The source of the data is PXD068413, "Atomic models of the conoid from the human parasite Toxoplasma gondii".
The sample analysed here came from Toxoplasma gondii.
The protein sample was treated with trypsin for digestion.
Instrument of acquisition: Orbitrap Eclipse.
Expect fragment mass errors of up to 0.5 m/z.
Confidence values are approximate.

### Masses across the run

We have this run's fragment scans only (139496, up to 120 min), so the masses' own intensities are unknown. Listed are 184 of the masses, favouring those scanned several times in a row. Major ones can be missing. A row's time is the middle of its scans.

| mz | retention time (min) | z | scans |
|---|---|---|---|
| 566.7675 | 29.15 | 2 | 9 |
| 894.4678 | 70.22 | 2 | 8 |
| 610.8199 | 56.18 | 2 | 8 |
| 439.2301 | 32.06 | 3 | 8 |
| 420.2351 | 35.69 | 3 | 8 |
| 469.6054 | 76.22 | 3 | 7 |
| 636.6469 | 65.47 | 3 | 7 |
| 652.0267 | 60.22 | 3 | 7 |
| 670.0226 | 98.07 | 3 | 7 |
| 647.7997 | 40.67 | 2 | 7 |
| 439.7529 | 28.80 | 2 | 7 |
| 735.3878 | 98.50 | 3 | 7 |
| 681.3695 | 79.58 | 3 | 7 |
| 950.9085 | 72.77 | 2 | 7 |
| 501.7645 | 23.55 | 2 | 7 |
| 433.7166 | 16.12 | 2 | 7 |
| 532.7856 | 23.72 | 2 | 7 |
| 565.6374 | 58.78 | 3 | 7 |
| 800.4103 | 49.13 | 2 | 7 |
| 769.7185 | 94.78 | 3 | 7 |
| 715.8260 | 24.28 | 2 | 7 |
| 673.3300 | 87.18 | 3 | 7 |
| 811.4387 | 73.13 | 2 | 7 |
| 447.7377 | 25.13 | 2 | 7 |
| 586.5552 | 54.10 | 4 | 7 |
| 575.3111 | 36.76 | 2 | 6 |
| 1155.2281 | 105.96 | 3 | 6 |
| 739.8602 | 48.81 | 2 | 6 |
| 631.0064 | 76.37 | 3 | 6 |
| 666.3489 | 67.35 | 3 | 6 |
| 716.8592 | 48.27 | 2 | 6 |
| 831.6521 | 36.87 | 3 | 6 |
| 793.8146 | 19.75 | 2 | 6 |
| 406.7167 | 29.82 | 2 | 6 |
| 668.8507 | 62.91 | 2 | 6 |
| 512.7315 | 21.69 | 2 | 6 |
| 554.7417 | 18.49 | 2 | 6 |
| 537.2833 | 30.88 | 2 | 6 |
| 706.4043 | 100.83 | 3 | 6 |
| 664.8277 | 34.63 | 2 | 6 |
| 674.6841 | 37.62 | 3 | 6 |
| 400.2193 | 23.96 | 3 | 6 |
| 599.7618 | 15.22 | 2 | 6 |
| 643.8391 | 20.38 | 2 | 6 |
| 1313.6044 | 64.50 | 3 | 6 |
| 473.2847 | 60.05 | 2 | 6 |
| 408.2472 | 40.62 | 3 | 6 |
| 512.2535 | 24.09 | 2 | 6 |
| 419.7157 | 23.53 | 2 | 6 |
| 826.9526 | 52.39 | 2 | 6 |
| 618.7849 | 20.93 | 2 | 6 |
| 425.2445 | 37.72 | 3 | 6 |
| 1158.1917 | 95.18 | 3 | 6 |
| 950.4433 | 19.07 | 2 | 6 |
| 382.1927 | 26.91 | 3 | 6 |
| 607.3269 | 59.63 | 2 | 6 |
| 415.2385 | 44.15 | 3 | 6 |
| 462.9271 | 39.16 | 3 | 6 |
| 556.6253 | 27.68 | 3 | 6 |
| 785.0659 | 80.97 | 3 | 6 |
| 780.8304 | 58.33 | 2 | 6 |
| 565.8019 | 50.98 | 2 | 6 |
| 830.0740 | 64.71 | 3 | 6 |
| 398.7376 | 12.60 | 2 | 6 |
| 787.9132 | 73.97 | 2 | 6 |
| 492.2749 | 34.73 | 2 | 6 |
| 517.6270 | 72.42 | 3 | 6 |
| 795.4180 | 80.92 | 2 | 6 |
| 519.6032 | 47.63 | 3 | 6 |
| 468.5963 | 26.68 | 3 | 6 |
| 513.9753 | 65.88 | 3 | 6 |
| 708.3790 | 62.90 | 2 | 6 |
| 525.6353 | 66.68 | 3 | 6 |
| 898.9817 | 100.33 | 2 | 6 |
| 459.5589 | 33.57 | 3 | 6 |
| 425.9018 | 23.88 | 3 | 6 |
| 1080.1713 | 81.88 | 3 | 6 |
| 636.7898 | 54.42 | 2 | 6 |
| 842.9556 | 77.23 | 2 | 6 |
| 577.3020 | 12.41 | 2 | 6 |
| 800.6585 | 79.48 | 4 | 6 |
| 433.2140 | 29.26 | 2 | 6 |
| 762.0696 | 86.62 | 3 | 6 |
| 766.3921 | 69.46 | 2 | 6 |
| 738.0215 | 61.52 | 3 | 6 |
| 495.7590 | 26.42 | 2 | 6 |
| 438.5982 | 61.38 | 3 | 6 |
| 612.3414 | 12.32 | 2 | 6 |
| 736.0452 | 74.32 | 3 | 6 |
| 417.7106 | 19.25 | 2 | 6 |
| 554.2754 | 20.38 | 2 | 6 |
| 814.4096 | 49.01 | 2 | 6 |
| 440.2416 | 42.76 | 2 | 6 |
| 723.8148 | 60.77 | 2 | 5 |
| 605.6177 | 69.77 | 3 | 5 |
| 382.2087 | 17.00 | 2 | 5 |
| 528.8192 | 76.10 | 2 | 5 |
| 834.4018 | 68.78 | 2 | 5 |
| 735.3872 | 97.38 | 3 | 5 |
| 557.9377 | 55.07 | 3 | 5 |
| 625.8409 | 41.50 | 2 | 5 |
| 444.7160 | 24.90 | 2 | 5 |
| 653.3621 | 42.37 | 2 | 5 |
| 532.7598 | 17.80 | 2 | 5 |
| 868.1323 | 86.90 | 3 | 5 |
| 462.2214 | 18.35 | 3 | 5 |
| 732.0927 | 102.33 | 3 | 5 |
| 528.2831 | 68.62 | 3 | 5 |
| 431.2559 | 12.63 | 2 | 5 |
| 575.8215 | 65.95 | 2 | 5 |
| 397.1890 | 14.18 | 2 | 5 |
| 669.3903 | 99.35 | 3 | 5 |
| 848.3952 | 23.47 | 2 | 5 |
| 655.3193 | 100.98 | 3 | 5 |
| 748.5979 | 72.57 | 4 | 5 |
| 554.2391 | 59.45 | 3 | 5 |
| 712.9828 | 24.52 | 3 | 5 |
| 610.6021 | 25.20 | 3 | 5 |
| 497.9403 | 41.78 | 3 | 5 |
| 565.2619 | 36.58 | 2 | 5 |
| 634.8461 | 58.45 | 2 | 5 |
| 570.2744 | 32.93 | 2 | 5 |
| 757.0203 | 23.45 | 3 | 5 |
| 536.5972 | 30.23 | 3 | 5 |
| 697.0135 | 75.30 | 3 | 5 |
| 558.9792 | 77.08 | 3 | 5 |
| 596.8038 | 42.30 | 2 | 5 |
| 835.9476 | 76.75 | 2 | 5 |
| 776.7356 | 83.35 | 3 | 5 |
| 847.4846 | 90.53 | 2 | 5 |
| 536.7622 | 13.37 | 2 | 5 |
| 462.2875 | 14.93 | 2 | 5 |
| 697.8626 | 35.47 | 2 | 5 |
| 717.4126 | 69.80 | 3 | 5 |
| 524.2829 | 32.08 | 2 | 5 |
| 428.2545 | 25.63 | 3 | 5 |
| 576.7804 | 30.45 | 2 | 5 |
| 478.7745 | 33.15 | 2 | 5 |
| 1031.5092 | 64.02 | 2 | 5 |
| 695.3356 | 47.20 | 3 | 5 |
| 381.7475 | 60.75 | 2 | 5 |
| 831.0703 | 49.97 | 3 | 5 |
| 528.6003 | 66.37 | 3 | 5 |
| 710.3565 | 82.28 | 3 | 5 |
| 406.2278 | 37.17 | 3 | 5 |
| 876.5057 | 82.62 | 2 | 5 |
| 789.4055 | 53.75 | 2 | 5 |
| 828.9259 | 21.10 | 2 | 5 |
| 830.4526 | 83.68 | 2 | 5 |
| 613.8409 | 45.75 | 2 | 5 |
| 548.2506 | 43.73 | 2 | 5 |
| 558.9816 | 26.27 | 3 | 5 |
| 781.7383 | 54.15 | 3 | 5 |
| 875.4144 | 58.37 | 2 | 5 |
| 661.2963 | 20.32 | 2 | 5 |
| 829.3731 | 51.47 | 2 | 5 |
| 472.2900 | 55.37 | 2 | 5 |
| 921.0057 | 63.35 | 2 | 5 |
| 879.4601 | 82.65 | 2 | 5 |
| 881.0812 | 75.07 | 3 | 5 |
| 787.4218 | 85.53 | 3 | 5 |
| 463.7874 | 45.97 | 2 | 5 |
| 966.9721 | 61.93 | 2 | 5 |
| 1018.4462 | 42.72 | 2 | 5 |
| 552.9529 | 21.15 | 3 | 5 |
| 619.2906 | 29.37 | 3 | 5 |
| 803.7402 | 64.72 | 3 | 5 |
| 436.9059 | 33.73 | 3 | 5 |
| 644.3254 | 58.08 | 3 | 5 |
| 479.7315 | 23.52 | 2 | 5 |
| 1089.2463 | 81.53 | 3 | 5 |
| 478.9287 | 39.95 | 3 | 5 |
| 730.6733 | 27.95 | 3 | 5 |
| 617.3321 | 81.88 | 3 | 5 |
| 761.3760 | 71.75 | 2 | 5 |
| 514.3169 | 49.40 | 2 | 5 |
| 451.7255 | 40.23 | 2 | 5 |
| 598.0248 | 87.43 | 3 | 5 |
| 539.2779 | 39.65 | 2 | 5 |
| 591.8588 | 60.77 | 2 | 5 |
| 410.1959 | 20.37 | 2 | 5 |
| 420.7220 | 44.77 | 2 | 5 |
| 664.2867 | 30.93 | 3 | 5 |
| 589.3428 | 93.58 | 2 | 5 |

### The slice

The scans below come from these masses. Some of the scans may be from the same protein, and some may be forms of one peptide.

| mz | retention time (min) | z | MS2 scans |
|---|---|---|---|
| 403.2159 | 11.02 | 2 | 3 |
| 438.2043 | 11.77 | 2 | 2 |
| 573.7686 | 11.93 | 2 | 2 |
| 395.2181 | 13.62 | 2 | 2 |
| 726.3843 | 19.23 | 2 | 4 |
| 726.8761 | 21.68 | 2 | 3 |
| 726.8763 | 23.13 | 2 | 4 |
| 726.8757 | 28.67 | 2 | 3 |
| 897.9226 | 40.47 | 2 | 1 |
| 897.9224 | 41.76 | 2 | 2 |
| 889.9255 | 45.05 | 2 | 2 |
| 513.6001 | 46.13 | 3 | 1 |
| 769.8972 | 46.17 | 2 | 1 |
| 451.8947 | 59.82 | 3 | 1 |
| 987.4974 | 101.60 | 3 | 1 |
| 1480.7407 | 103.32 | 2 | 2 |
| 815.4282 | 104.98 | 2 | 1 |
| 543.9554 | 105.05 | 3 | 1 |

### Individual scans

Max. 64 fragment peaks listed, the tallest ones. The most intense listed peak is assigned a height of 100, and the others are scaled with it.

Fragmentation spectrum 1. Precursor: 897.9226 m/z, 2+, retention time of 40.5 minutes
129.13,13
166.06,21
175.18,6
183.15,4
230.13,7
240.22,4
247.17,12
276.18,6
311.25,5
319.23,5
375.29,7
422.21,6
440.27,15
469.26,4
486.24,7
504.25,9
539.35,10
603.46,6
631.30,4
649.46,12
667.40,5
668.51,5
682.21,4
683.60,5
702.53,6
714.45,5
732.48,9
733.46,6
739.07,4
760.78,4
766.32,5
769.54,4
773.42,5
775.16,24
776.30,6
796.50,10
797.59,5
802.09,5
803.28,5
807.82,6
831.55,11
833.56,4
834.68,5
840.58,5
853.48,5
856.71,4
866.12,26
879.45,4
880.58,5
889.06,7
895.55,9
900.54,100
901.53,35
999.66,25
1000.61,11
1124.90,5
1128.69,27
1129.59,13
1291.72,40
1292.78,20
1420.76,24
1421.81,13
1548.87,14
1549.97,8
Assignment: VM(+15.99)KEYEVPTYGYGSR
Probability: 99%
From: PDI family protein (TGME49_232410, A0A125YMM3)
Fragment ions: 175.18 (y1+); 247.17 (b2+); 319.23 (y3+); 375.29 (b3+); 486.24 (b4-H2O+); 504.25 (b4+); 539.35 (y5+); 649.46 (b5-H2O+); 667.40 (b5+); 702.53 (y6+); 775.16 (y13++); 796.50 (b6+); 797.59 (b6+ isotope); 889.06 (precursor-H2O++); 895.55 (b7+); 900.54 (y8+); 901.53 (y8+ isotope); 999.66 (y9+); 1000.61 (y9+ isotope); 1128.69 (y10+); 1129.59 (y10+ isotope); 1291.72 (y11+); 1292.78 (y11+ isotope); 1420.76 (y12+); 1421.81 (y12+ isotope); 1548.87 (y13+); 1549.97 (y13+ isotope)

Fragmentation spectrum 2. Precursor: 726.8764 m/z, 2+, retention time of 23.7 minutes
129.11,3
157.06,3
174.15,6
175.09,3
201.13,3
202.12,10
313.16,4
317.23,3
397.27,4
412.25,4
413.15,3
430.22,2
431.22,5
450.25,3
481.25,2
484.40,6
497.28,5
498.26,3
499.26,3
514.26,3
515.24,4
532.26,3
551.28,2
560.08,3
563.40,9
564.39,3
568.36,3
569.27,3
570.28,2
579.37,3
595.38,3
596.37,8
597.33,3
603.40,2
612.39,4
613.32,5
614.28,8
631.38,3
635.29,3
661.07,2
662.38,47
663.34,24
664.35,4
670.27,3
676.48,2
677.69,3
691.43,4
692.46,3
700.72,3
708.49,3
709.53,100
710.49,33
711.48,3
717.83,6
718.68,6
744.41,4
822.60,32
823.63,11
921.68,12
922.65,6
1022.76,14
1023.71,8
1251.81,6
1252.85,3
Assignment: NSNN(+0.98)TVIPQSHLK
Probability: 45%
Other possibilities: NSN(+0.98)NTVIPQSHLK [45%]
From: PDI family protein (TGME49_232410, A0A125YMM3)
Fragment ions (first sequence): 129.11 (y1-H2O+); 174.15 (a2+); 202.12 (b2+); 397.27 (y3+); 431.22 (b4+); 484.40 (y4+); 514.26 (b5-H2O+); 515.24 (b5-NH3+); 532.26 (b5+); 595.38 (y5-NH3+); 603.40 (a6+); 612.39 (y5+); 613.32 (b6-H2O+); 614.28 (b6-NH3+); 631.38 (b6+); 691.43 (y6-H2O+); 709.53 (y6+); 710.49 (y6+ isotope); 744.41 (b7+); 822.60 (y7+); 823.63 (y7+ isotope); 921.68 (y8+); 922.65 (y8+ isotope); 1022.76 (y9+); 1023.71 (y9+ isotope); 1251.81 (y11+); 1252.85 (y11+ isotope)

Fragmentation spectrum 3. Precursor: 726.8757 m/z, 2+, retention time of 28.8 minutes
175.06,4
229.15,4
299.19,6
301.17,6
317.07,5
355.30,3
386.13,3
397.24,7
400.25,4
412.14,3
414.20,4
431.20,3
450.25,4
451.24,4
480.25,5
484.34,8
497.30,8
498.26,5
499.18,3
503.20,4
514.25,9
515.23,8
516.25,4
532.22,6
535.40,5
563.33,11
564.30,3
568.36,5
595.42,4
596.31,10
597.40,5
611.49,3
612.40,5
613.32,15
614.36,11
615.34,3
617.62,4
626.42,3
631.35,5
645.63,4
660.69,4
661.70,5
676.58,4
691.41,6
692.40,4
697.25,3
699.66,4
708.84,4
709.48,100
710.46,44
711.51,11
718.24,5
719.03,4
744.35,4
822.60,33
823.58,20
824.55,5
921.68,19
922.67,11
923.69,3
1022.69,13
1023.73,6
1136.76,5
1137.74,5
Assignment: NSN(+0.98)NTVIPQSHLK
Probability: 70%
Other possibilities: N(+0.98)SNNTVIPQSHLK [25%]
From: PDI family protein (TGME49_232410, A0A125YMM3)
Fragment ions (first sequence): 299.19 (b3-H2O+); 355.30 (y6++); 397.24 (y3+); 414.20 (b4-NH3+); 431.20 (b4+); 484.34 (y4+); 514.25 (b5-H2O+); 532.22 (b5+); 595.42 (y5-NH3+); 612.40 (y5+); 613.32 (b6-H2O+); 626.42 (y11++); 631.35 (b6+); 691.41 (y6-H2O+); 709.48 (y6+); 710.46 (y6+ isotope); 744.35 (b7+); 822.60 (y7+); 823.58 (y7+ isotope); 921.68 (y8+); 922.67 (y8+ isotope); 1022.69 (y9+); 1023.73 (y9+ isotope); 1136.76 (y10+)

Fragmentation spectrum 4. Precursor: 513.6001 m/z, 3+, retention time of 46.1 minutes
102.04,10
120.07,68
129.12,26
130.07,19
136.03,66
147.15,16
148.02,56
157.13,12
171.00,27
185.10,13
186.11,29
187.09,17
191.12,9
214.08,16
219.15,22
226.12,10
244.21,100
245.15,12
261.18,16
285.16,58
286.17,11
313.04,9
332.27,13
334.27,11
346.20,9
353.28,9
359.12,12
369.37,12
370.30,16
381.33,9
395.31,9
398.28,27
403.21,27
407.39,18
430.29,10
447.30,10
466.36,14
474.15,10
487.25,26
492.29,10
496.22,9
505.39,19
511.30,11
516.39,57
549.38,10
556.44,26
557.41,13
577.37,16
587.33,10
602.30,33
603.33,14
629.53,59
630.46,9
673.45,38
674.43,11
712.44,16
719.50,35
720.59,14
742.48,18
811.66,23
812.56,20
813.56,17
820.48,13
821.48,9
Assignment: GKSVALYFADGADPK
Probability: 99%
From: PDI family protein (TGME49_232410, A0A125YMM3)
Fragment ions: 120.07 (imm. F); 129.12 (y1-H2O+); 136.03 (imm. Y); 147.15 (y1+); 186.11 (b2+); 244.21 (y2+); 359.12 (y3+); 430.29 (y4+); 487.25 (y5+); 492.29 (y9++); 556.44 (b6+); 602.30 (y6+); 603.33 (y6+ isotope); 673.45 (y7+); 674.43 (y7+ isotope); 719.50 (b7+); 720.59 (b7+ isotope); 820.48 (y8+)

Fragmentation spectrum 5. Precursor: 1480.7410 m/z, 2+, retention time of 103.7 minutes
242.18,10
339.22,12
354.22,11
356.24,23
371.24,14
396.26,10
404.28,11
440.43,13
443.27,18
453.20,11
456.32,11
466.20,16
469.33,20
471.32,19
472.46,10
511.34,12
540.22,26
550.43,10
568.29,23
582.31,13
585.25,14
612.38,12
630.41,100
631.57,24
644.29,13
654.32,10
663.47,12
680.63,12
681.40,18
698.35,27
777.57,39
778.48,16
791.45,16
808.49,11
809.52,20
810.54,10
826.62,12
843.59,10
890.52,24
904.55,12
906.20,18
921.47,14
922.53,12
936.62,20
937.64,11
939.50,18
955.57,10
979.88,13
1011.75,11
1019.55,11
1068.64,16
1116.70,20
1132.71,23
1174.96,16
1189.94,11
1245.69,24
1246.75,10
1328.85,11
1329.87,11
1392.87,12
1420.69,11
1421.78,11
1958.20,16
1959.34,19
Assignment: AGGEGVNIQLPPNYGDM(+15.99)DLILFPEGSLK
Probability: 90%
From: PDI family protein (TGME49_232410, A0A125YMM3)
Fragment ions: 242.18 (y2-H2O+); 354.22 (b5-H2O+); 404.28 (y4+); 443.27 (a6+); 453.20 (b6-H2O+); 471.32 (b6+); 568.29 (b7-NH3+); 585.25 (b7+); 612.38 (y6-H2O+); 630.41 (y6+); 631.57 (y6+ isotope); 681.40 (b8-NH3+); 698.35 (b8+); 777.57 (y7+); 778.48 (y7+ isotope); 808.49 (b9-H2O+); 809.52 (b9-NH3+); 810.54 (b9-NH3+ isotope); 890.52 (y8+); 921.47 (b10-H2O+); 939.50 (b10+); 1011.75 (y18++); 1019.55 (b11-NH3+); 1116.70 (y10+); 1245.69 (y22++)

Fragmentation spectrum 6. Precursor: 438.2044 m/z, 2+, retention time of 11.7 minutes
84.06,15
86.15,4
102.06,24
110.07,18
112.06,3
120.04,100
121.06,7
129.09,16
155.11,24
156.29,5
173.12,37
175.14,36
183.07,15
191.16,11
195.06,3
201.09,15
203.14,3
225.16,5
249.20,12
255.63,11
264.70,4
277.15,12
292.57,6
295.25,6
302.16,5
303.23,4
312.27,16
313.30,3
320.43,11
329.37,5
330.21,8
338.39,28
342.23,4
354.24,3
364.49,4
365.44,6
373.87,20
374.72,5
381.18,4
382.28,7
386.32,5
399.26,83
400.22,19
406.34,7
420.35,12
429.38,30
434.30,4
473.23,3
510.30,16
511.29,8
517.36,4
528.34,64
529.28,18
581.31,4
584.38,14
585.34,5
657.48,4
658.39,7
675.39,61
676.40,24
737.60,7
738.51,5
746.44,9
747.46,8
Assignment: EAFESHR
Probability: 99%
From: PDI family protein (TGME49_232410, A0A125YMM3)
Fragment ions: 102.06 (a1+); 110.07 (imm. H); 120.04 (imm. F); 173.12 (a2+); 175.14 (y1+); 183.07 (b2-H2O+); 201.09 (b2+); 264.70 (y4++); 295.25 (y2-NH3+); 312.27 (y2+); 330.21 (b3-H2O+); 338.39 (y5++); 373.87 (y6++); 381.18 (y3-H2O+); 382.28 (y3-NH3+); 399.26 (y3+); 400.22 (y3+ isotope); 429.38 (precursor-H2O++); 510.30 (y4-H2O+); 528.34 (y4+); 529.28 (y4+ isotope); 658.39 (y5-NH3+); 675.39 (y5+); 676.40 (y5+ isotope); 746.44 (y6+)

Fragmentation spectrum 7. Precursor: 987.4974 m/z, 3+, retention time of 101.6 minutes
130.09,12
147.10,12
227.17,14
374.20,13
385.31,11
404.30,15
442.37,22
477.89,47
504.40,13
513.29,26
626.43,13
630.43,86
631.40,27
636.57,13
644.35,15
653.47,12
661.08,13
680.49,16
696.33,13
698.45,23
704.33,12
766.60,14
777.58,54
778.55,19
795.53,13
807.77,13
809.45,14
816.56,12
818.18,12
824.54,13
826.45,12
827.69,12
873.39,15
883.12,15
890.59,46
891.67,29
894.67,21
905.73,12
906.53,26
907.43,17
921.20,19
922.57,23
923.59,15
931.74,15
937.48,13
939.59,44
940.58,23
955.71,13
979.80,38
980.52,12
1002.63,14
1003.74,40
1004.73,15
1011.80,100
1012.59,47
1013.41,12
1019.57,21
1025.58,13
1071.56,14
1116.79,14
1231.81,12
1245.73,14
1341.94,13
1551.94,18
Same neutral mass as scan 5, at another charge, but 2 min earlier. The peaks in common include that scan's b10+, y4+, y6+, y7+, y8+, y10+, y18++ and y22++.
Assignment: AGGEGVNIQLPPNYGDM(+15.99)DLILFPEGSLK
Probability: 90%
From: PDI family protein (TGME49_232410, A0A125YMM3)
Fragment ions: 147.10 (y1+); 404.30 (y4+); 630.43 (y6+); 631.40 (y6+ isotope); 680.49 (b8-H2O+); 698.45 (b8+); 777.58 (y7+); 778.55 (y7+ isotope); 809.45 (b9-NH3+); 826.45 (b9+); 890.59 (y8+); 891.67 (y8+ isotope); 922.57 (b10-NH3+); 923.59 (b10-NH3+ isotope); 939.59 (b10+); 940.58 (b10+ isotope); 979.80 (b19++); 1002.63 (y18-H2O++); 1003.74 (y9+); 1004.73 (y9+ isotope); 1011.80 (y18++); 1019.57 (b11-NH3+); 1116.79 (y10+); 1231.81 (y11+); 1245.73 (y22++)

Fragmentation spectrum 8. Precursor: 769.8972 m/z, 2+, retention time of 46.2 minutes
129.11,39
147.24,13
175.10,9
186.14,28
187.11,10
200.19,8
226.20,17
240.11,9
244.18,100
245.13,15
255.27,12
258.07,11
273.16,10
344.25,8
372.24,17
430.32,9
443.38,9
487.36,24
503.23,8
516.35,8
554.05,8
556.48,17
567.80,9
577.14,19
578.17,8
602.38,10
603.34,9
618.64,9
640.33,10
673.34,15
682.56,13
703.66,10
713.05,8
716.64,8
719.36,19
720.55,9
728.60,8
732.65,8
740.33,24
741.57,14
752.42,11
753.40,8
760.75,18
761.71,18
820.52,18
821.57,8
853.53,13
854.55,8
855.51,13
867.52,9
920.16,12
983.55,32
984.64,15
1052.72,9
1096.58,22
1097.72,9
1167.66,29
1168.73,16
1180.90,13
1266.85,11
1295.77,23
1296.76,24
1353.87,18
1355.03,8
The same neutral mass as scan 4, in a different charge state and at about the same time. Shared peaks include scan 4's b7+, y1+, y2+, y4+, y5+, y6+, y7+ and y8+.
Assignment: GKSVALYFADGADPK
Probability: 99%
From: PDI family protein (TGME49_232410, A0A125YMM3)
Fragment ions: 129.11 (y1-H2O+); 147.24 (y1+); 186.14 (b2+); 226.20 (y2-H2O+); 244.18 (y2+); 255.27 (b3-H2O+); 273.16 (b3+); 344.25 (a4+); 372.24 (b4+); 430.32 (y4+); 443.38 (b5+); 487.36 (y5+); 556.48 (b6+); 602.38 (y6+); 673.34 (y7+); 719.36 (b7+); 720.55 (b7+ isotope); 820.52 (y8+); 821.57 (y8+ isotope); 983.55 (y9+); 984.64 (y9+ isotope); 1052.72 (b10+); 1096.58 (y10+); 1097.72 (y10+ isotope); 1167.66 (y11+); 1168.73 (y11+ isotope); 1266.85 (y12+); 1295.77 (b13+); 1353.87 (y13+); 1355.03 (y13+ isotope)

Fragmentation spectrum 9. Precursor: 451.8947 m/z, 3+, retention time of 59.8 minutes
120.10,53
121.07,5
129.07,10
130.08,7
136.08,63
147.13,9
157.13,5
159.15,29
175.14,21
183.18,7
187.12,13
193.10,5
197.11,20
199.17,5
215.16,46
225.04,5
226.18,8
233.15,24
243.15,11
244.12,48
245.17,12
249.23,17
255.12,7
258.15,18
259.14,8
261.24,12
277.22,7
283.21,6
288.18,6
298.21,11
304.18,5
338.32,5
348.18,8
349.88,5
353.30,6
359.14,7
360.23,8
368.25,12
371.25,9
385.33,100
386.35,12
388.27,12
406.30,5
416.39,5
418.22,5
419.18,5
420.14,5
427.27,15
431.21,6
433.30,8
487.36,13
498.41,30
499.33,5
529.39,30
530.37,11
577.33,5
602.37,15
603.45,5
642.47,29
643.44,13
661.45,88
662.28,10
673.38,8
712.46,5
Compared with scan 4, this peptide measures about 185.12 Da lighter. Shared peaks include that scan's y1+, y2+, y3+, y5+, y6+ and y7+. Moved by the same mass: scan 4's b6+ to 371.25 (b4+ here).
Assignment: SVALYFADGADPK
Probability: 99%
From: PDI family protein (TGME49_232410, A0A125YMM3)
Fragment ions: 120.10 (imm. F); 129.07 (y1-H2O+); 136.08 (imm. Y); 147.13 (y1+); 159.15 (a2+); 187.12 (b2+); 226.18 (y2-H2O+); 244.12 (y2+); 258.15 (b3+); 353.30 (b4-H2O+); 359.14 (y3+); 371.25 (b4+); 487.36 (y5+); 498.41 (b10++); 602.37 (y6+); 603.45 (y6+ isotope); 673.38 (y7+)

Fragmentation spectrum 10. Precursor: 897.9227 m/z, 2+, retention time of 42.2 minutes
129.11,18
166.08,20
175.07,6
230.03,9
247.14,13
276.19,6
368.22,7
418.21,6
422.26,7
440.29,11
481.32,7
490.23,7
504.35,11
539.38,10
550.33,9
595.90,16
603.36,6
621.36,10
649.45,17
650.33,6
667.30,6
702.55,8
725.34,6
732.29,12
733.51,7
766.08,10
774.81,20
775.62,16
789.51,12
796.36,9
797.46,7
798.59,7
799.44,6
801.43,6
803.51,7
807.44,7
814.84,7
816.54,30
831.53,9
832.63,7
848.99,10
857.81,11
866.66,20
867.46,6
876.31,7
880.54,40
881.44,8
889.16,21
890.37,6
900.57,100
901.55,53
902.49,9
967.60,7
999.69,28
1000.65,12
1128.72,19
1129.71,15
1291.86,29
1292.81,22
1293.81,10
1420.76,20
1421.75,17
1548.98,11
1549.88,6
Same precursor as scan 1, but 2 min later. Recurring here: that scan's y5+, y6+, y8+, y9+, y10+, y11+, y12+ and y13+.
Assignment: VM(+15.99)KEYEVPTYGYGSR
Probability: 99%
From: PDI family protein (TGME49_232410, A0A125YMM3)
Fragment ions: 247.14 (b2+); 504.35 (b4+); 539.38 (y5+); 649.45 (b5-H2O+); 702.55 (y6+); 766.08 (y13-H2O++); 803.51 (y7+); 889.16 (precursor-H2O++); 900.57 (y8+); 901.55 (y8+ isotope); 999.69 (y9+); 1000.65 (y9+ isotope); 1128.72 (y10+); 1129.71 (y10+ isotope); 1291.86 (y11+); 1292.81 (y11+ isotope); 1420.76 (y12+); 1421.75 (y12+ isotope); 1548.98 (y13+); 1549.88 (y13+ isotope)

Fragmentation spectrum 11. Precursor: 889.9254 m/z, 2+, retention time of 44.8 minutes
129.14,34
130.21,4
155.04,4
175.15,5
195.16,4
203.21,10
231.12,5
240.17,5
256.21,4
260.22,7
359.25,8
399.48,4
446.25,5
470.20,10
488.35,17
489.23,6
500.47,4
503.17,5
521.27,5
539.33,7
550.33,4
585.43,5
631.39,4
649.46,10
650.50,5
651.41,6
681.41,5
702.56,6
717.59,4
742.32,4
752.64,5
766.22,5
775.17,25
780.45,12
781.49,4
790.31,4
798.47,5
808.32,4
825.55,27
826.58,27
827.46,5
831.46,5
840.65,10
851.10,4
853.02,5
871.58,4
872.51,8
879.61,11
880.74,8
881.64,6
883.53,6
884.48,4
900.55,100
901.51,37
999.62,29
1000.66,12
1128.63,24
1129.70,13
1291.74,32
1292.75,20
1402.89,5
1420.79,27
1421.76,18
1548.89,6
Compared with scan 1, this peptide measures about 15.99 Da lighter. Recurring here: that scan's y6+, y8+, y9+, y10+, y11+, y12+, y13+ and y13++. Shifted by that mass: that scan's b2+ to 231.12, b3+ to 359.25, b4+ to 488.35, b5+ to 651.41, b6+ to 780.45.
Assignment: VMKEYEVPTYGYGSR
Probability: 99%
From: PDI family protein (TGME49_232410, A0A125YMM3)
Fragment ions: 175.15 (y1+); 203.21 (a2+); 231.12 (b2+); 359.25 (b3+); 470.20 (b4-H2O+); 488.35 (b4+); 489.23 (b4+ isotope); 500.47 (y9++); 521.27 (y5-H2O+); 539.33 (y5+); 649.46 (b11++); 651.41 (b5+); 702.56 (y6+); 775.17 (y13++); 780.45 (b6+); 781.49 (b6+ isotope); 831.46 (y14-H2O++); 840.65 (y14++); 879.61 (b7+); 880.74 (b7+ isotope); 883.53 (y8-NH3+); 884.48 (y8-NH3+ isotope); 900.55 (y8+); 901.51 (y8+ isotope); 999.62 (y9+); 1000.66 (y9+ isotope); 1128.63 (y10+); 1129.70 (y10+ isotope); 1291.74 (y11+); 1292.75 (y11+ isotope); 1420.79 (y12+); 1421.76 (y12+ isotope); 1548.89 (y13+)

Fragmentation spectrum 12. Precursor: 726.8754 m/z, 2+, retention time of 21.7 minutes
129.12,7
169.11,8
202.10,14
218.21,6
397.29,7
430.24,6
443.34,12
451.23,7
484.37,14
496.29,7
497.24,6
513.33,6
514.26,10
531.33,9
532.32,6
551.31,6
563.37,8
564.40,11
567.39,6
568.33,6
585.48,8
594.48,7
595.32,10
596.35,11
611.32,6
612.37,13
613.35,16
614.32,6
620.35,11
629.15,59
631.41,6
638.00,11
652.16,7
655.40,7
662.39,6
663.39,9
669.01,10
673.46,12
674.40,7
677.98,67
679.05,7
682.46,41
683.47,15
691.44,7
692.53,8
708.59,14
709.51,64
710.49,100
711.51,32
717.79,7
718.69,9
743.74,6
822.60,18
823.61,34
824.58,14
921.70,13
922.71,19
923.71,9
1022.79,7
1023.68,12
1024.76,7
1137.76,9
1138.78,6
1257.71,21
Assignment: NSNN(+0.98)TVIPQSHLK
Probability: 30%
Other possibilities: NSN(+0.98)NTVIPQSHLK [20%]; NSNNTVIPQ(+0.98)SHLK [15%]; none of these [35%]
From: PDI family protein (TGME49_232410, A0A125YMM3), if the peptide is right
Fragment ions (first sequence): 129.12 (y1-H2O+); 202.10 (b2+); 397.29 (y3+); 484.37 (y4+); 514.26 (b5-H2O+); 532.32 (b5+); 594.48 (y5-H2O+); 595.32 (y5-NH3+); 612.37 (y5+); 613.35 (b6-H2O+); 631.41 (b6+); 691.44 (y6-H2O+); 692.53 (y6-NH3+); 709.51 (y6+); 822.60 (y7+); 921.70 (y8+); 1022.79 (y9+); 1137.76 (y10+); 1138.78 (y10+ isotope)

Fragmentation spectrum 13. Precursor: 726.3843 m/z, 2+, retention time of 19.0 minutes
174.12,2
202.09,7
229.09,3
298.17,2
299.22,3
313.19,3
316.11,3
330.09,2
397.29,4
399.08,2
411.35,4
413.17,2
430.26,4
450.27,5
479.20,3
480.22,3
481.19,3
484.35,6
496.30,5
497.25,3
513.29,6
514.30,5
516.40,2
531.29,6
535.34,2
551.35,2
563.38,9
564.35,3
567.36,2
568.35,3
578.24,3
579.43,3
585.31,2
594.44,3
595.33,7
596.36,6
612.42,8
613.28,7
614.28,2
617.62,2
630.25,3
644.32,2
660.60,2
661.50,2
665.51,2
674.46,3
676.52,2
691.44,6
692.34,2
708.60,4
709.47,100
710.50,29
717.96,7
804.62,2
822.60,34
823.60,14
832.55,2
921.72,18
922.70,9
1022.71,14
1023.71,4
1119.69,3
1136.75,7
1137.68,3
Assignment: NSNNTVIPQSHLK
Probability: 99%
From: PDI family protein (TGME49_232410, A0A125YMM3)
Fragment ions: 174.12 (a2+); 202.09 (b2+); 298.17 (b3-H2O+); 299.22 (b3-NH3+); 316.11 (b3+); 397.29 (y3+); 413.17 (b4-NH3+); 430.26 (b4+); 484.35 (y4+); 513.29 (b5-H2O+); 531.29 (b5+); 594.44 (y5-H2O+); 691.44 (y6-H2O+); 692.34 (y6-H2O+ isotope); 709.47 (y6+); 710.50 (y6+ isotope); 804.62 (y7-H2O+); 822.60 (y7+); 823.60 (y7+ isotope); 921.72 (y8+); 922.70 (y8+ isotope); 1022.71 (y9+); 1023.71 (y9+ isotope); 1119.69 (y10-NH3+); 1136.75 (y10+); 1137.68 (y10+ isotope)

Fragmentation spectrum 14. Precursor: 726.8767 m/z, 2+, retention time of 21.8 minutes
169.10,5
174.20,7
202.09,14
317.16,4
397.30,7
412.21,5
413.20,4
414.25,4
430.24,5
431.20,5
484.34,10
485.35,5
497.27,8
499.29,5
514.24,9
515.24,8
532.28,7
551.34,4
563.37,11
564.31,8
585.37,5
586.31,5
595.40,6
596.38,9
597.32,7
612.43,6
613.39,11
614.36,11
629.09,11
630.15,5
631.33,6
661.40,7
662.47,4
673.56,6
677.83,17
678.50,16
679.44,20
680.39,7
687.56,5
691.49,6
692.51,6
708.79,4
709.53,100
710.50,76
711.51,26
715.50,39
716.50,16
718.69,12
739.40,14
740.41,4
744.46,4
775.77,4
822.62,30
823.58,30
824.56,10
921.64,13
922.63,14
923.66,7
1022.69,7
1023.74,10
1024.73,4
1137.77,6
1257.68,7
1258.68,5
Compared with scan 13, the neutral mass is about 0.98 Da heavier. The peaks in common include that scan's b2+, y3+, y4+, y6+, y7+, y8+ and y9+.
Assignment: NSN(+0.98)NTVIPQSHLK
Probability: 60%
Other possibilities: NSNN(+0.98)TVIPQSHLK [35%]
From: PDI family protein (TGME49_232410, A0A125YMM3)
Fragment ions (first sequence): 174.20 (a2+); 202.09 (b2+); 317.16 (b3+); 397.30 (y3+); 414.25 (b4-NH3+); 431.20 (b4+); 484.34 (y4+); 514.24 (b5-H2O+); 532.28 (b5+); 595.40 (y5-NH3+); 612.43 (y5+); 613.39 (b6-H2O+); 631.33 (b6+); 691.49 (y6-H2O+); 692.51 (y6-NH3+); 709.53 (y6+); 744.46 (b7+); 822.62 (y7+); 921.64 (y8+); 1022.69 (y9+)

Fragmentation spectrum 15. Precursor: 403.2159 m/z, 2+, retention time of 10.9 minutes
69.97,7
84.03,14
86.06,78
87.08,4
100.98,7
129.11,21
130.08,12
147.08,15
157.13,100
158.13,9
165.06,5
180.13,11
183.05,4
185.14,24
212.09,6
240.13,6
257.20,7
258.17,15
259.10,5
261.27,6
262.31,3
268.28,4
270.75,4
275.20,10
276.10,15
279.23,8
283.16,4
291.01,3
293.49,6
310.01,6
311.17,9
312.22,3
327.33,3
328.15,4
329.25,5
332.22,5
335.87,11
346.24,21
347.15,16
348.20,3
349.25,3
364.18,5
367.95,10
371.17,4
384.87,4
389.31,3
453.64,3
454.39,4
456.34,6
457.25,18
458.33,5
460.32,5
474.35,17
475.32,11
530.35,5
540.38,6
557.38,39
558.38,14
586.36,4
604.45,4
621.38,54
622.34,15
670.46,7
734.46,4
Assignment: ALM(+15.99)QAQK
Probability: 99%
From: PDI family protein (TGME49_232410, A0A125YMM3)
Fragment ions: 86.06 (imm. L/I); 129.11 (y1-H2O+); 147.08 (y1+); 157.13 (a2+); 185.14 (b2+); 257.20 (y2-H2O+); 258.17 (y2-NH3+); 275.20 (y2+); 311.17 (y5++); 329.25 (y3-NH3+); 332.22 (b3+); 346.24 (y3+); 367.95 (y6++); 457.25 (y4-NH3+); 458.33 (y4-NH3+ isotope); 460.32 (b4+); 474.35 (y4+); 621.38 (y5+); 622.34 (y5+ isotope); 734.46 (y6+)

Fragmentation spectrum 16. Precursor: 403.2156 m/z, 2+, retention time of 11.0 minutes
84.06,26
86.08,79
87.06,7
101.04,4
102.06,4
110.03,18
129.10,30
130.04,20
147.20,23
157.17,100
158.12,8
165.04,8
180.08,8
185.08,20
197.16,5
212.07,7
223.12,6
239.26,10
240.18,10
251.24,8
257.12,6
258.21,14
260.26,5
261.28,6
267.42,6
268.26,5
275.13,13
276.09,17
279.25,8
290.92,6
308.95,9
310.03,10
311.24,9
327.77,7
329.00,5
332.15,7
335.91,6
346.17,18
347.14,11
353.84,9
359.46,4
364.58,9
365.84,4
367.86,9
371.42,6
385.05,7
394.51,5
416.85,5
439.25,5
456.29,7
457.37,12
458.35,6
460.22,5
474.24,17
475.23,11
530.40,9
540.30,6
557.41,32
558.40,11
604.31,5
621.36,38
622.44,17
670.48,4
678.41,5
Same precursor as scan 15 and at about the same time. Recurring here: scan 15's b3+, b4+, y1+, y2+, y3+, y4+, y5+ and y6++.
Assignment: ALM(+15.99)QAQK
Probability: 99%
From: PDI family protein (TGME49_232410, A0A125YMM3)
Fragment ions: 86.08 (imm. L/I); 129.10 (y1-H2O+); 147.20 (y1+); 157.17 (a2+); 185.08 (b2+); 257.12 (y2-H2O+); 258.21 (y2-NH3+); 275.13 (y2+); 332.15 (b3+); 346.17 (y3+); 367.86 (y6++); 460.22 (b4+); 474.24 (y4+); 604.31 (y5-NH3+); 621.36 (y5+); 622.44 (y5+ isotope)

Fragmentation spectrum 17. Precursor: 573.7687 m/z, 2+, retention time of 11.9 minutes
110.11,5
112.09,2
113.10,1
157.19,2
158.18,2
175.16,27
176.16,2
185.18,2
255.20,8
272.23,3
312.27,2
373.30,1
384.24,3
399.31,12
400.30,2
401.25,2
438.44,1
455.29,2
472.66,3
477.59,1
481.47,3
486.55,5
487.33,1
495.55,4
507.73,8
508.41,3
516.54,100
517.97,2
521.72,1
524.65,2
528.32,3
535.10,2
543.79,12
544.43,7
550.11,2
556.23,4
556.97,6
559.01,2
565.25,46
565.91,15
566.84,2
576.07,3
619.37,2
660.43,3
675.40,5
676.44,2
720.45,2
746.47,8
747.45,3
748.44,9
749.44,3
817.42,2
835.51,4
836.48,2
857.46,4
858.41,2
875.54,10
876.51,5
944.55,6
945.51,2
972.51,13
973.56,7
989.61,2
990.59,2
Compared with scan 6, this peptide measures about 271.13 Da heavier. Recurring here: that scan's y1+, y2+, y3+, y4+, y5+ and y6+.
Assignment: DREAFESHR
Probability: 99%
From: PDI family protein (TGME49_232410, A0A125YMM3)
Fragment ions: 110.11 (imm. H); 157.19 (y1-H2O+); 175.16 (y1+); 255.20 (b2-NH3+); 272.23 (b2+); 312.27 (y2+); 384.24 (b3-NH3+); 399.31 (y3+); 400.30 (y3+ isotope); 401.25 (b3+); 516.54 (y8++); 528.32 (y4+); 565.25 (precursor-H2O++); 619.37 (b5+); 675.40 (y5+); 676.44 (y5+ isotope); 720.45 (a6+); 746.47 (y6+); 747.45 (y6+ isotope); 748.44 (b6+); 749.44 (b6+ isotope); 835.51 (b7+); 836.48 (b7+ isotope); 857.46 (y7-H2O+); 875.54 (y7+); 876.51 (y7+ isotope); 944.55 (a8+); 972.51 (b8+); 973.56 (b8+ isotope)

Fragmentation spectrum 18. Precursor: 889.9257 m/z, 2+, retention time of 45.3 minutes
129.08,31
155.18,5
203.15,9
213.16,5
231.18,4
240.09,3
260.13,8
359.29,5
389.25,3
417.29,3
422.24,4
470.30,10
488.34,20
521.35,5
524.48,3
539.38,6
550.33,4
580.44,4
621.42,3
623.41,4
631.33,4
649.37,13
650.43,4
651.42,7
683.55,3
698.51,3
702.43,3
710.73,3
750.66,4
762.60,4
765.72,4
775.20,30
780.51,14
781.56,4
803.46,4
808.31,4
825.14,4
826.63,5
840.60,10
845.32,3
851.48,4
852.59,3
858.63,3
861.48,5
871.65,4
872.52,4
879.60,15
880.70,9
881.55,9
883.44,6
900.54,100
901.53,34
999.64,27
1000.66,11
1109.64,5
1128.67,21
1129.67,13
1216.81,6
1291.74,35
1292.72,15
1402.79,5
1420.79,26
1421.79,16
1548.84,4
Same precursor as scan 11 and at about the same time. Shared peaks include scan 11's y8+, y9+, y10+, y11+, y12+, y13+, y13++ and y14++.
Assignment: VMKEYEVPTYGYGSR
Probability: 99%
From: PDI family protein (TGME49_232410, A0A125YMM3)
Fragment ions: 203.15 (a2+); 213.16 (b2-H2O+); 231.18 (b2+); 359.29 (b3+); 470.30 (b4-H2O+); 488.34 (b4+); 521.35 (y5-H2O+); 539.38 (y5+); 623.41 (a5+); 649.37 (b11++); 651.42 (b5+); 702.43 (y6+); 762.60 (b6-H2O+); 775.20 (y13++); 780.51 (b6+); 781.56 (b6+ isotope); 803.46 (y7+); 840.60 (y14++); 851.48 (a7+); 861.48 (b7-H2O+); 879.60 (b7+); 880.70 (b7+ isotope); 883.44 (y8-NH3+); 900.54 (y8+); 901.53 (y8+ isotope); 999.64 (y9+); 1000.66 (y9+ isotope); 1128.67 (y10+); 1129.67 (y10+ isotope); 1291.74 (y11+); 1292.72 (y11+ isotope); 1402.79 (y12-H2O+); 1420.79 (y12+); 1421.79 (y12+ isotope); 1548.84 (y13+)

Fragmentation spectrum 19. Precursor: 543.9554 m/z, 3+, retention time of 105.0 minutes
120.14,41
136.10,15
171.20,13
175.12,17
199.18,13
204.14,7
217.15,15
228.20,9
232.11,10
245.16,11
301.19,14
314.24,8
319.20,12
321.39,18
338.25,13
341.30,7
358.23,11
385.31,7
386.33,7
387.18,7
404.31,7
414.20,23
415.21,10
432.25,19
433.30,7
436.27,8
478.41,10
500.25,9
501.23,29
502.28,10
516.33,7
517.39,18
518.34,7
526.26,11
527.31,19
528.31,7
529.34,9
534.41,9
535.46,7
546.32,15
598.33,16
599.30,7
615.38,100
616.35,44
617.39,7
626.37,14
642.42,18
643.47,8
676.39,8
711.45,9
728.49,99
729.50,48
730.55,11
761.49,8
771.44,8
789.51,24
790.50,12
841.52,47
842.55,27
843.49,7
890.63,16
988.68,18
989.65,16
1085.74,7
Assignment: C(+57.02)ASLLPFLLNYYR
Probability: 99%
From: PDI family protein (TGME49_232410, A0A125YMM3)
Fragment ions: 120.14 (imm. F); 136.10 (imm. Y); 175.12 (y1+); 204.14 (a2+); 232.11 (b2+); 301.19 (b3-H2O+); 319.20 (b3+); 338.25 (y2+); 404.31 (a4+); 414.20 (b4-H2O+); 432.25 (b4+); 433.30 (b4+ isotope); 501.23 (y3+); 502.28 (y3+ isotope); 517.39 (a5+); 527.31 (b5-H2O+); 528.31 (b5-H2O+ isotope); 598.33 (y4-NH3+); 599.30 (y4-NH3+ isotope); 615.38 (y4+); 616.35 (y4+ isotope); 642.42 (b6+); 643.47 (b6+ isotope); 711.45 (y5-NH3+); 728.49 (y5+); 729.50 (y5+ isotope); 771.44 (b7-H2O+); 789.51 (b7+); 790.50 (b7+ isotope); 841.52 (y6+); 842.55 (y6+ isotope); 988.68 (y7+); 1085.74 (y8+)

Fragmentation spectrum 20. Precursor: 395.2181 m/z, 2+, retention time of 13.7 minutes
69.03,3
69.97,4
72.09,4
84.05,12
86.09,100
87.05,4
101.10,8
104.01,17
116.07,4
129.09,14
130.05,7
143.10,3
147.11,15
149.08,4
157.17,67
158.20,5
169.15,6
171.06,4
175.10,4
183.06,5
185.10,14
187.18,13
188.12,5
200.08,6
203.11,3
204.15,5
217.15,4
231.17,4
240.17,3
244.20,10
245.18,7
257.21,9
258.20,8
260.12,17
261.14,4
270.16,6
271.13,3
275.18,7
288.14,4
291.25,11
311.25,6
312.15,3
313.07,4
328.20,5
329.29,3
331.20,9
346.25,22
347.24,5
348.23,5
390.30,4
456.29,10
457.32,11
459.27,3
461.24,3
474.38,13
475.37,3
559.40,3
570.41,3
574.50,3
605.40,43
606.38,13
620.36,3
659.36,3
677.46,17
Compared with scan 16, the neutral mass is about 16.00 Da lighter. Shared peaks include scan 16's b2+, y1+, y2+, y3+ and y4+. Shifted by that mass: that scan's y5+ to 605.40.
Assignment: ALMQAQK
Probability: 98%
From: PDI family protein (TGME49_232410, A0A125YMM3)
Fragment ions: 86.09 (imm. L/I); 104.01 (imm. M); 129.09 (y1-H2O+); 147.11 (y1+); 157.17 (a2+); 185.10 (b2+); 257.21 (y2-H2O+); 275.18 (y2+); 288.14 (a3+); 328.20 (y3-H2O+); 346.25 (y3+); 456.29 (y4-H2O+); 457.32 (y4-NH3+); 474.38 (y4+); 475.37 (y4+ isotope); 605.40 (y5+); 606.38 (y5+ isotope)

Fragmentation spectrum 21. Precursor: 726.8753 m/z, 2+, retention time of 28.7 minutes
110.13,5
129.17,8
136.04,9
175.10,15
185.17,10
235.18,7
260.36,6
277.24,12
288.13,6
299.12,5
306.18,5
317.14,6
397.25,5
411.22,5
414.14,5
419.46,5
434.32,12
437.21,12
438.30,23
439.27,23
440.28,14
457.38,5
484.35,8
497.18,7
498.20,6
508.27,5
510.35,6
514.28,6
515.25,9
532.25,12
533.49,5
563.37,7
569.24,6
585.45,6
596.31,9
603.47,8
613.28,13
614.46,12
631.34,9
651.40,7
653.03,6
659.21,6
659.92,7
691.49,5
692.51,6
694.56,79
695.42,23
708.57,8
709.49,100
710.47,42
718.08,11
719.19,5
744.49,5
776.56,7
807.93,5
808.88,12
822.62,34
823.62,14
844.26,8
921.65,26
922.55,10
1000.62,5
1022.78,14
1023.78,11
Relative to scan 13, the neutral mass is about 0.98 Da heavier. Shared peaks include that scan's y3+, y4+, y6+, y7+, y8+ and y9+.
Assignment: N(+0.98)SNNTVIPQSHLK
Probability: 50%
Other possibilities: NSN(+0.98)NTVIPQSHLK [40%]; NSNN(+0.98)TVIPQSHLK [5%]
From: PDI family protein (TGME49_232410, A0A125YMM3)
Fragment ions (first sequence): 110.13 (imm. H); 129.17 (y1-H2O+); 175.10 (a2+); 185.17 (b2-H2O+); 260.36 (y2+); 299.12 (b3-H2O+); 317.14 (b3+); 397.25 (y3+); 414.14 (b4-NH3+); 484.35 (y4+); 514.28 (b5-H2O+); 515.25 (b5-NH3+); 532.25 (b5+); 613.28 (b6-H2O+); 631.34 (b6+); 691.49 (y6-H2O+); 692.51 (y6-NH3+); 709.49 (y6+); 710.47 (y6+ isotope); 718.08 (precursor-H2O++); 744.49 (b7+); 822.62 (y7+); 823.62 (y7+ isotope); 921.65 (y8+); 922.55 (y8+ isotope); 1022.78 (y9+); 1023.78 (y9+ isotope)

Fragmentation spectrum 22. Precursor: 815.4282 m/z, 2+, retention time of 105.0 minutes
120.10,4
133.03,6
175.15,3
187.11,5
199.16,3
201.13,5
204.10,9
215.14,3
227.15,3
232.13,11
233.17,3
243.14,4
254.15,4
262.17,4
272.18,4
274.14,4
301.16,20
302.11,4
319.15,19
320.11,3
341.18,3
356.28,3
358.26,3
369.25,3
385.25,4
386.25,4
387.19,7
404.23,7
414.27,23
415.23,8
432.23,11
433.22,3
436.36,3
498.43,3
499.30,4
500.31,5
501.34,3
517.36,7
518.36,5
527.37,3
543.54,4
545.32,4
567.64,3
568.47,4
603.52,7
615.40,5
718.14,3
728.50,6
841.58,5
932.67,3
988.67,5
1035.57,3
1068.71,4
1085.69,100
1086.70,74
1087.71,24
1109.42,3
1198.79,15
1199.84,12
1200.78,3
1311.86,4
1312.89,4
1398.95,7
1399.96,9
The same neutral mass as scan 19, at another charge and at about the same time. Recurring here: that scan's b4+, y1+, y3+, y4+, y5+, y6+, y7+ and y8+.
Assignment: C(+57.02)ASLLPFLLNYYR
Probability: 99%
From: PDI family protein (TGME49_232410, A0A125YMM3)
Fragment ions: 120.10 (imm. F); 175.15 (y1+); 204.10 (a2+); 232.13 (b2+); 301.16 (b3-H2O+); 319.15 (b3+); 404.23 (a4+); 414.27 (b4-H2O+); 415.23 (b4-H2O+ isotope); 432.23 (b4+); 433.22 (b4+ isotope); 501.34 (y3+); 517.36 (a5+); 527.37 (b5-H2O+); 543.54 (y8++); 545.32 (b5+); 615.40 (y4+); 728.50 (y5+); 841.58 (y6+); 988.67 (y7+); 1068.71 (y8-NH3+); 1085.69 (y8+); 1086.70 (y8+ isotope); 1198.79 (y9+); 1199.84 (y9+ isotope); 1311.86 (y10+); 1312.89 (y10+ isotope); 1398.95 (y11+)

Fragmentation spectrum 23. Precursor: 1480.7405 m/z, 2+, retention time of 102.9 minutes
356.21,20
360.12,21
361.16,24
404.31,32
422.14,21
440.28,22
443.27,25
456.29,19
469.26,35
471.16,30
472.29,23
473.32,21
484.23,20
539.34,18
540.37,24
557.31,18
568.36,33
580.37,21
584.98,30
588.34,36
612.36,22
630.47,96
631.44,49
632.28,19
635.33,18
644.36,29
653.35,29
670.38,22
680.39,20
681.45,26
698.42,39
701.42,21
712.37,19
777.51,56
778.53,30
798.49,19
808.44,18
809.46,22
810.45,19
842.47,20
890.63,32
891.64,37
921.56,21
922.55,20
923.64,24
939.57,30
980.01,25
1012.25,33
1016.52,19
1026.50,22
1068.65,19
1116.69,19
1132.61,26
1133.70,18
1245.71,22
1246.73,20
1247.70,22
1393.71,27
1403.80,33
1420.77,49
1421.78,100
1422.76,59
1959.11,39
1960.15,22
Same precursor as scan 5. The peaks in common include that scan's b8+, b10+, y4+, y6+, y7+, y8+, y10+ and y22++.
Assignment: AGGEGVNIQLPPNYGDM(+15.99)DLILFPEGSLK
Probability: 90%
From: PDI family protein (TGME49_232410, A0A125YMM3)
Fragment ions: 404.31 (y4+); 443.27 (a6+); 471.16 (b6+); 557.31 (a7+); 568.36 (b7-NH3+); 612.36 (y6-H2O+); 630.47 (y6+); 631.44 (y6+ isotope); 670.38 (a8+); 680.39 (b8-H2O+); 681.45 (b8-NH3+); 698.42 (b8+); 777.51 (y7+); 778.53 (y7+ isotope); 798.49 (a9+); 808.44 (b9-H2O+); 809.46 (b9-NH3+); 890.63 (y8+); 921.56 (b10-H2O+); 939.57 (b10+); 1116.69 (y10+); 1133.70 (b12+); 1245.71 (y22++); 1247.70 (b13+); 1393.71 (b14-NH3+)

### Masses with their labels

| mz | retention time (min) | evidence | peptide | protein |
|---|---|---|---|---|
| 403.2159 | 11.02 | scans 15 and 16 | ALM(+15.99)QAQK | PDI family protein (A0A125YMM3) |
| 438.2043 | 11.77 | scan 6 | EAFESHR | PDI family protein (A0A125YMM3) |
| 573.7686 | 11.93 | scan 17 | DREAFESHR | PDI family protein (A0A125YMM3) |
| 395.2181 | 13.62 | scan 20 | ALMQAQK | PDI family protein (A0A125YMM3) |
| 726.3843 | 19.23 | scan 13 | NSNNTVIPQSHLK | PDI family protein (A0A125YMM3) |
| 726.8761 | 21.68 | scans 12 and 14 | NSN(+0.98)NTVIPQSHLK (site uncertain) | PDI family protein (A0A125YMM3) |
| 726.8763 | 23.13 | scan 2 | NSNN(+0.98)TVIPQSHLK (site uncertain) | PDI family protein (A0A125YMM3) |
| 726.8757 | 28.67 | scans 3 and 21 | NSN(+0.98)NTVIPQSHLK (site uncertain) | PDI family protein (A0A125YMM3) |
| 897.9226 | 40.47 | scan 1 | VM(+15.99)KEYEVPTYGYGSR | PDI family protein (A0A125YMM3) |
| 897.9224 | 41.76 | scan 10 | VM(+15.99)KEYEVPTYGYGSR | PDI family protein (A0A125YMM3) |
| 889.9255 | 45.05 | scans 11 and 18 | VMKEYEVPTYGYGSR | PDI family protein (A0A125YMM3) |
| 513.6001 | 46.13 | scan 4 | GKSVALYFADGADPK | PDI family protein (A0A125YMM3) |
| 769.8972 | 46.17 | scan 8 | GKSVALYFADGADPK | PDI family protein (A0A125YMM3) |
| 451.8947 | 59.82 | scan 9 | SVALYFADGADPK | PDI family protein (A0A125YMM3) |
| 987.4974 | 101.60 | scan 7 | AGGEGVNIQLPPNYGDM(+15.99)DLILFPEGSLK | PDI family protein (A0A125YMM3) |
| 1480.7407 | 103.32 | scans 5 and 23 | AGGEGVNIQLPPNYGDM(+15.99)DLILFPEGSLK | PDI family protein (A0A125YMM3) |
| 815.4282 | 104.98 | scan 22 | C(+57.02)ASLLPFLLNYYR | PDI family protein (A0A125YMM3) |
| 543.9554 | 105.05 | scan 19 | C(+57.02)ASLLPFLLNYYR | PDI family protein (A0A125YMM3) |

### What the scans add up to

- Scans 1, 2, 3, 4, 5, 6, 7, 8, 9, 10, 11, 13, 14, 15, 16, 17, 18, 19, 20, 21, 22 and 23: 9 peptides of PDI family protein (TGME49_232410, A0A125YMM3). These scans cover residues 22-97, 118-126 and 150-164 of its 220 residues. Scan 12 may belong here too.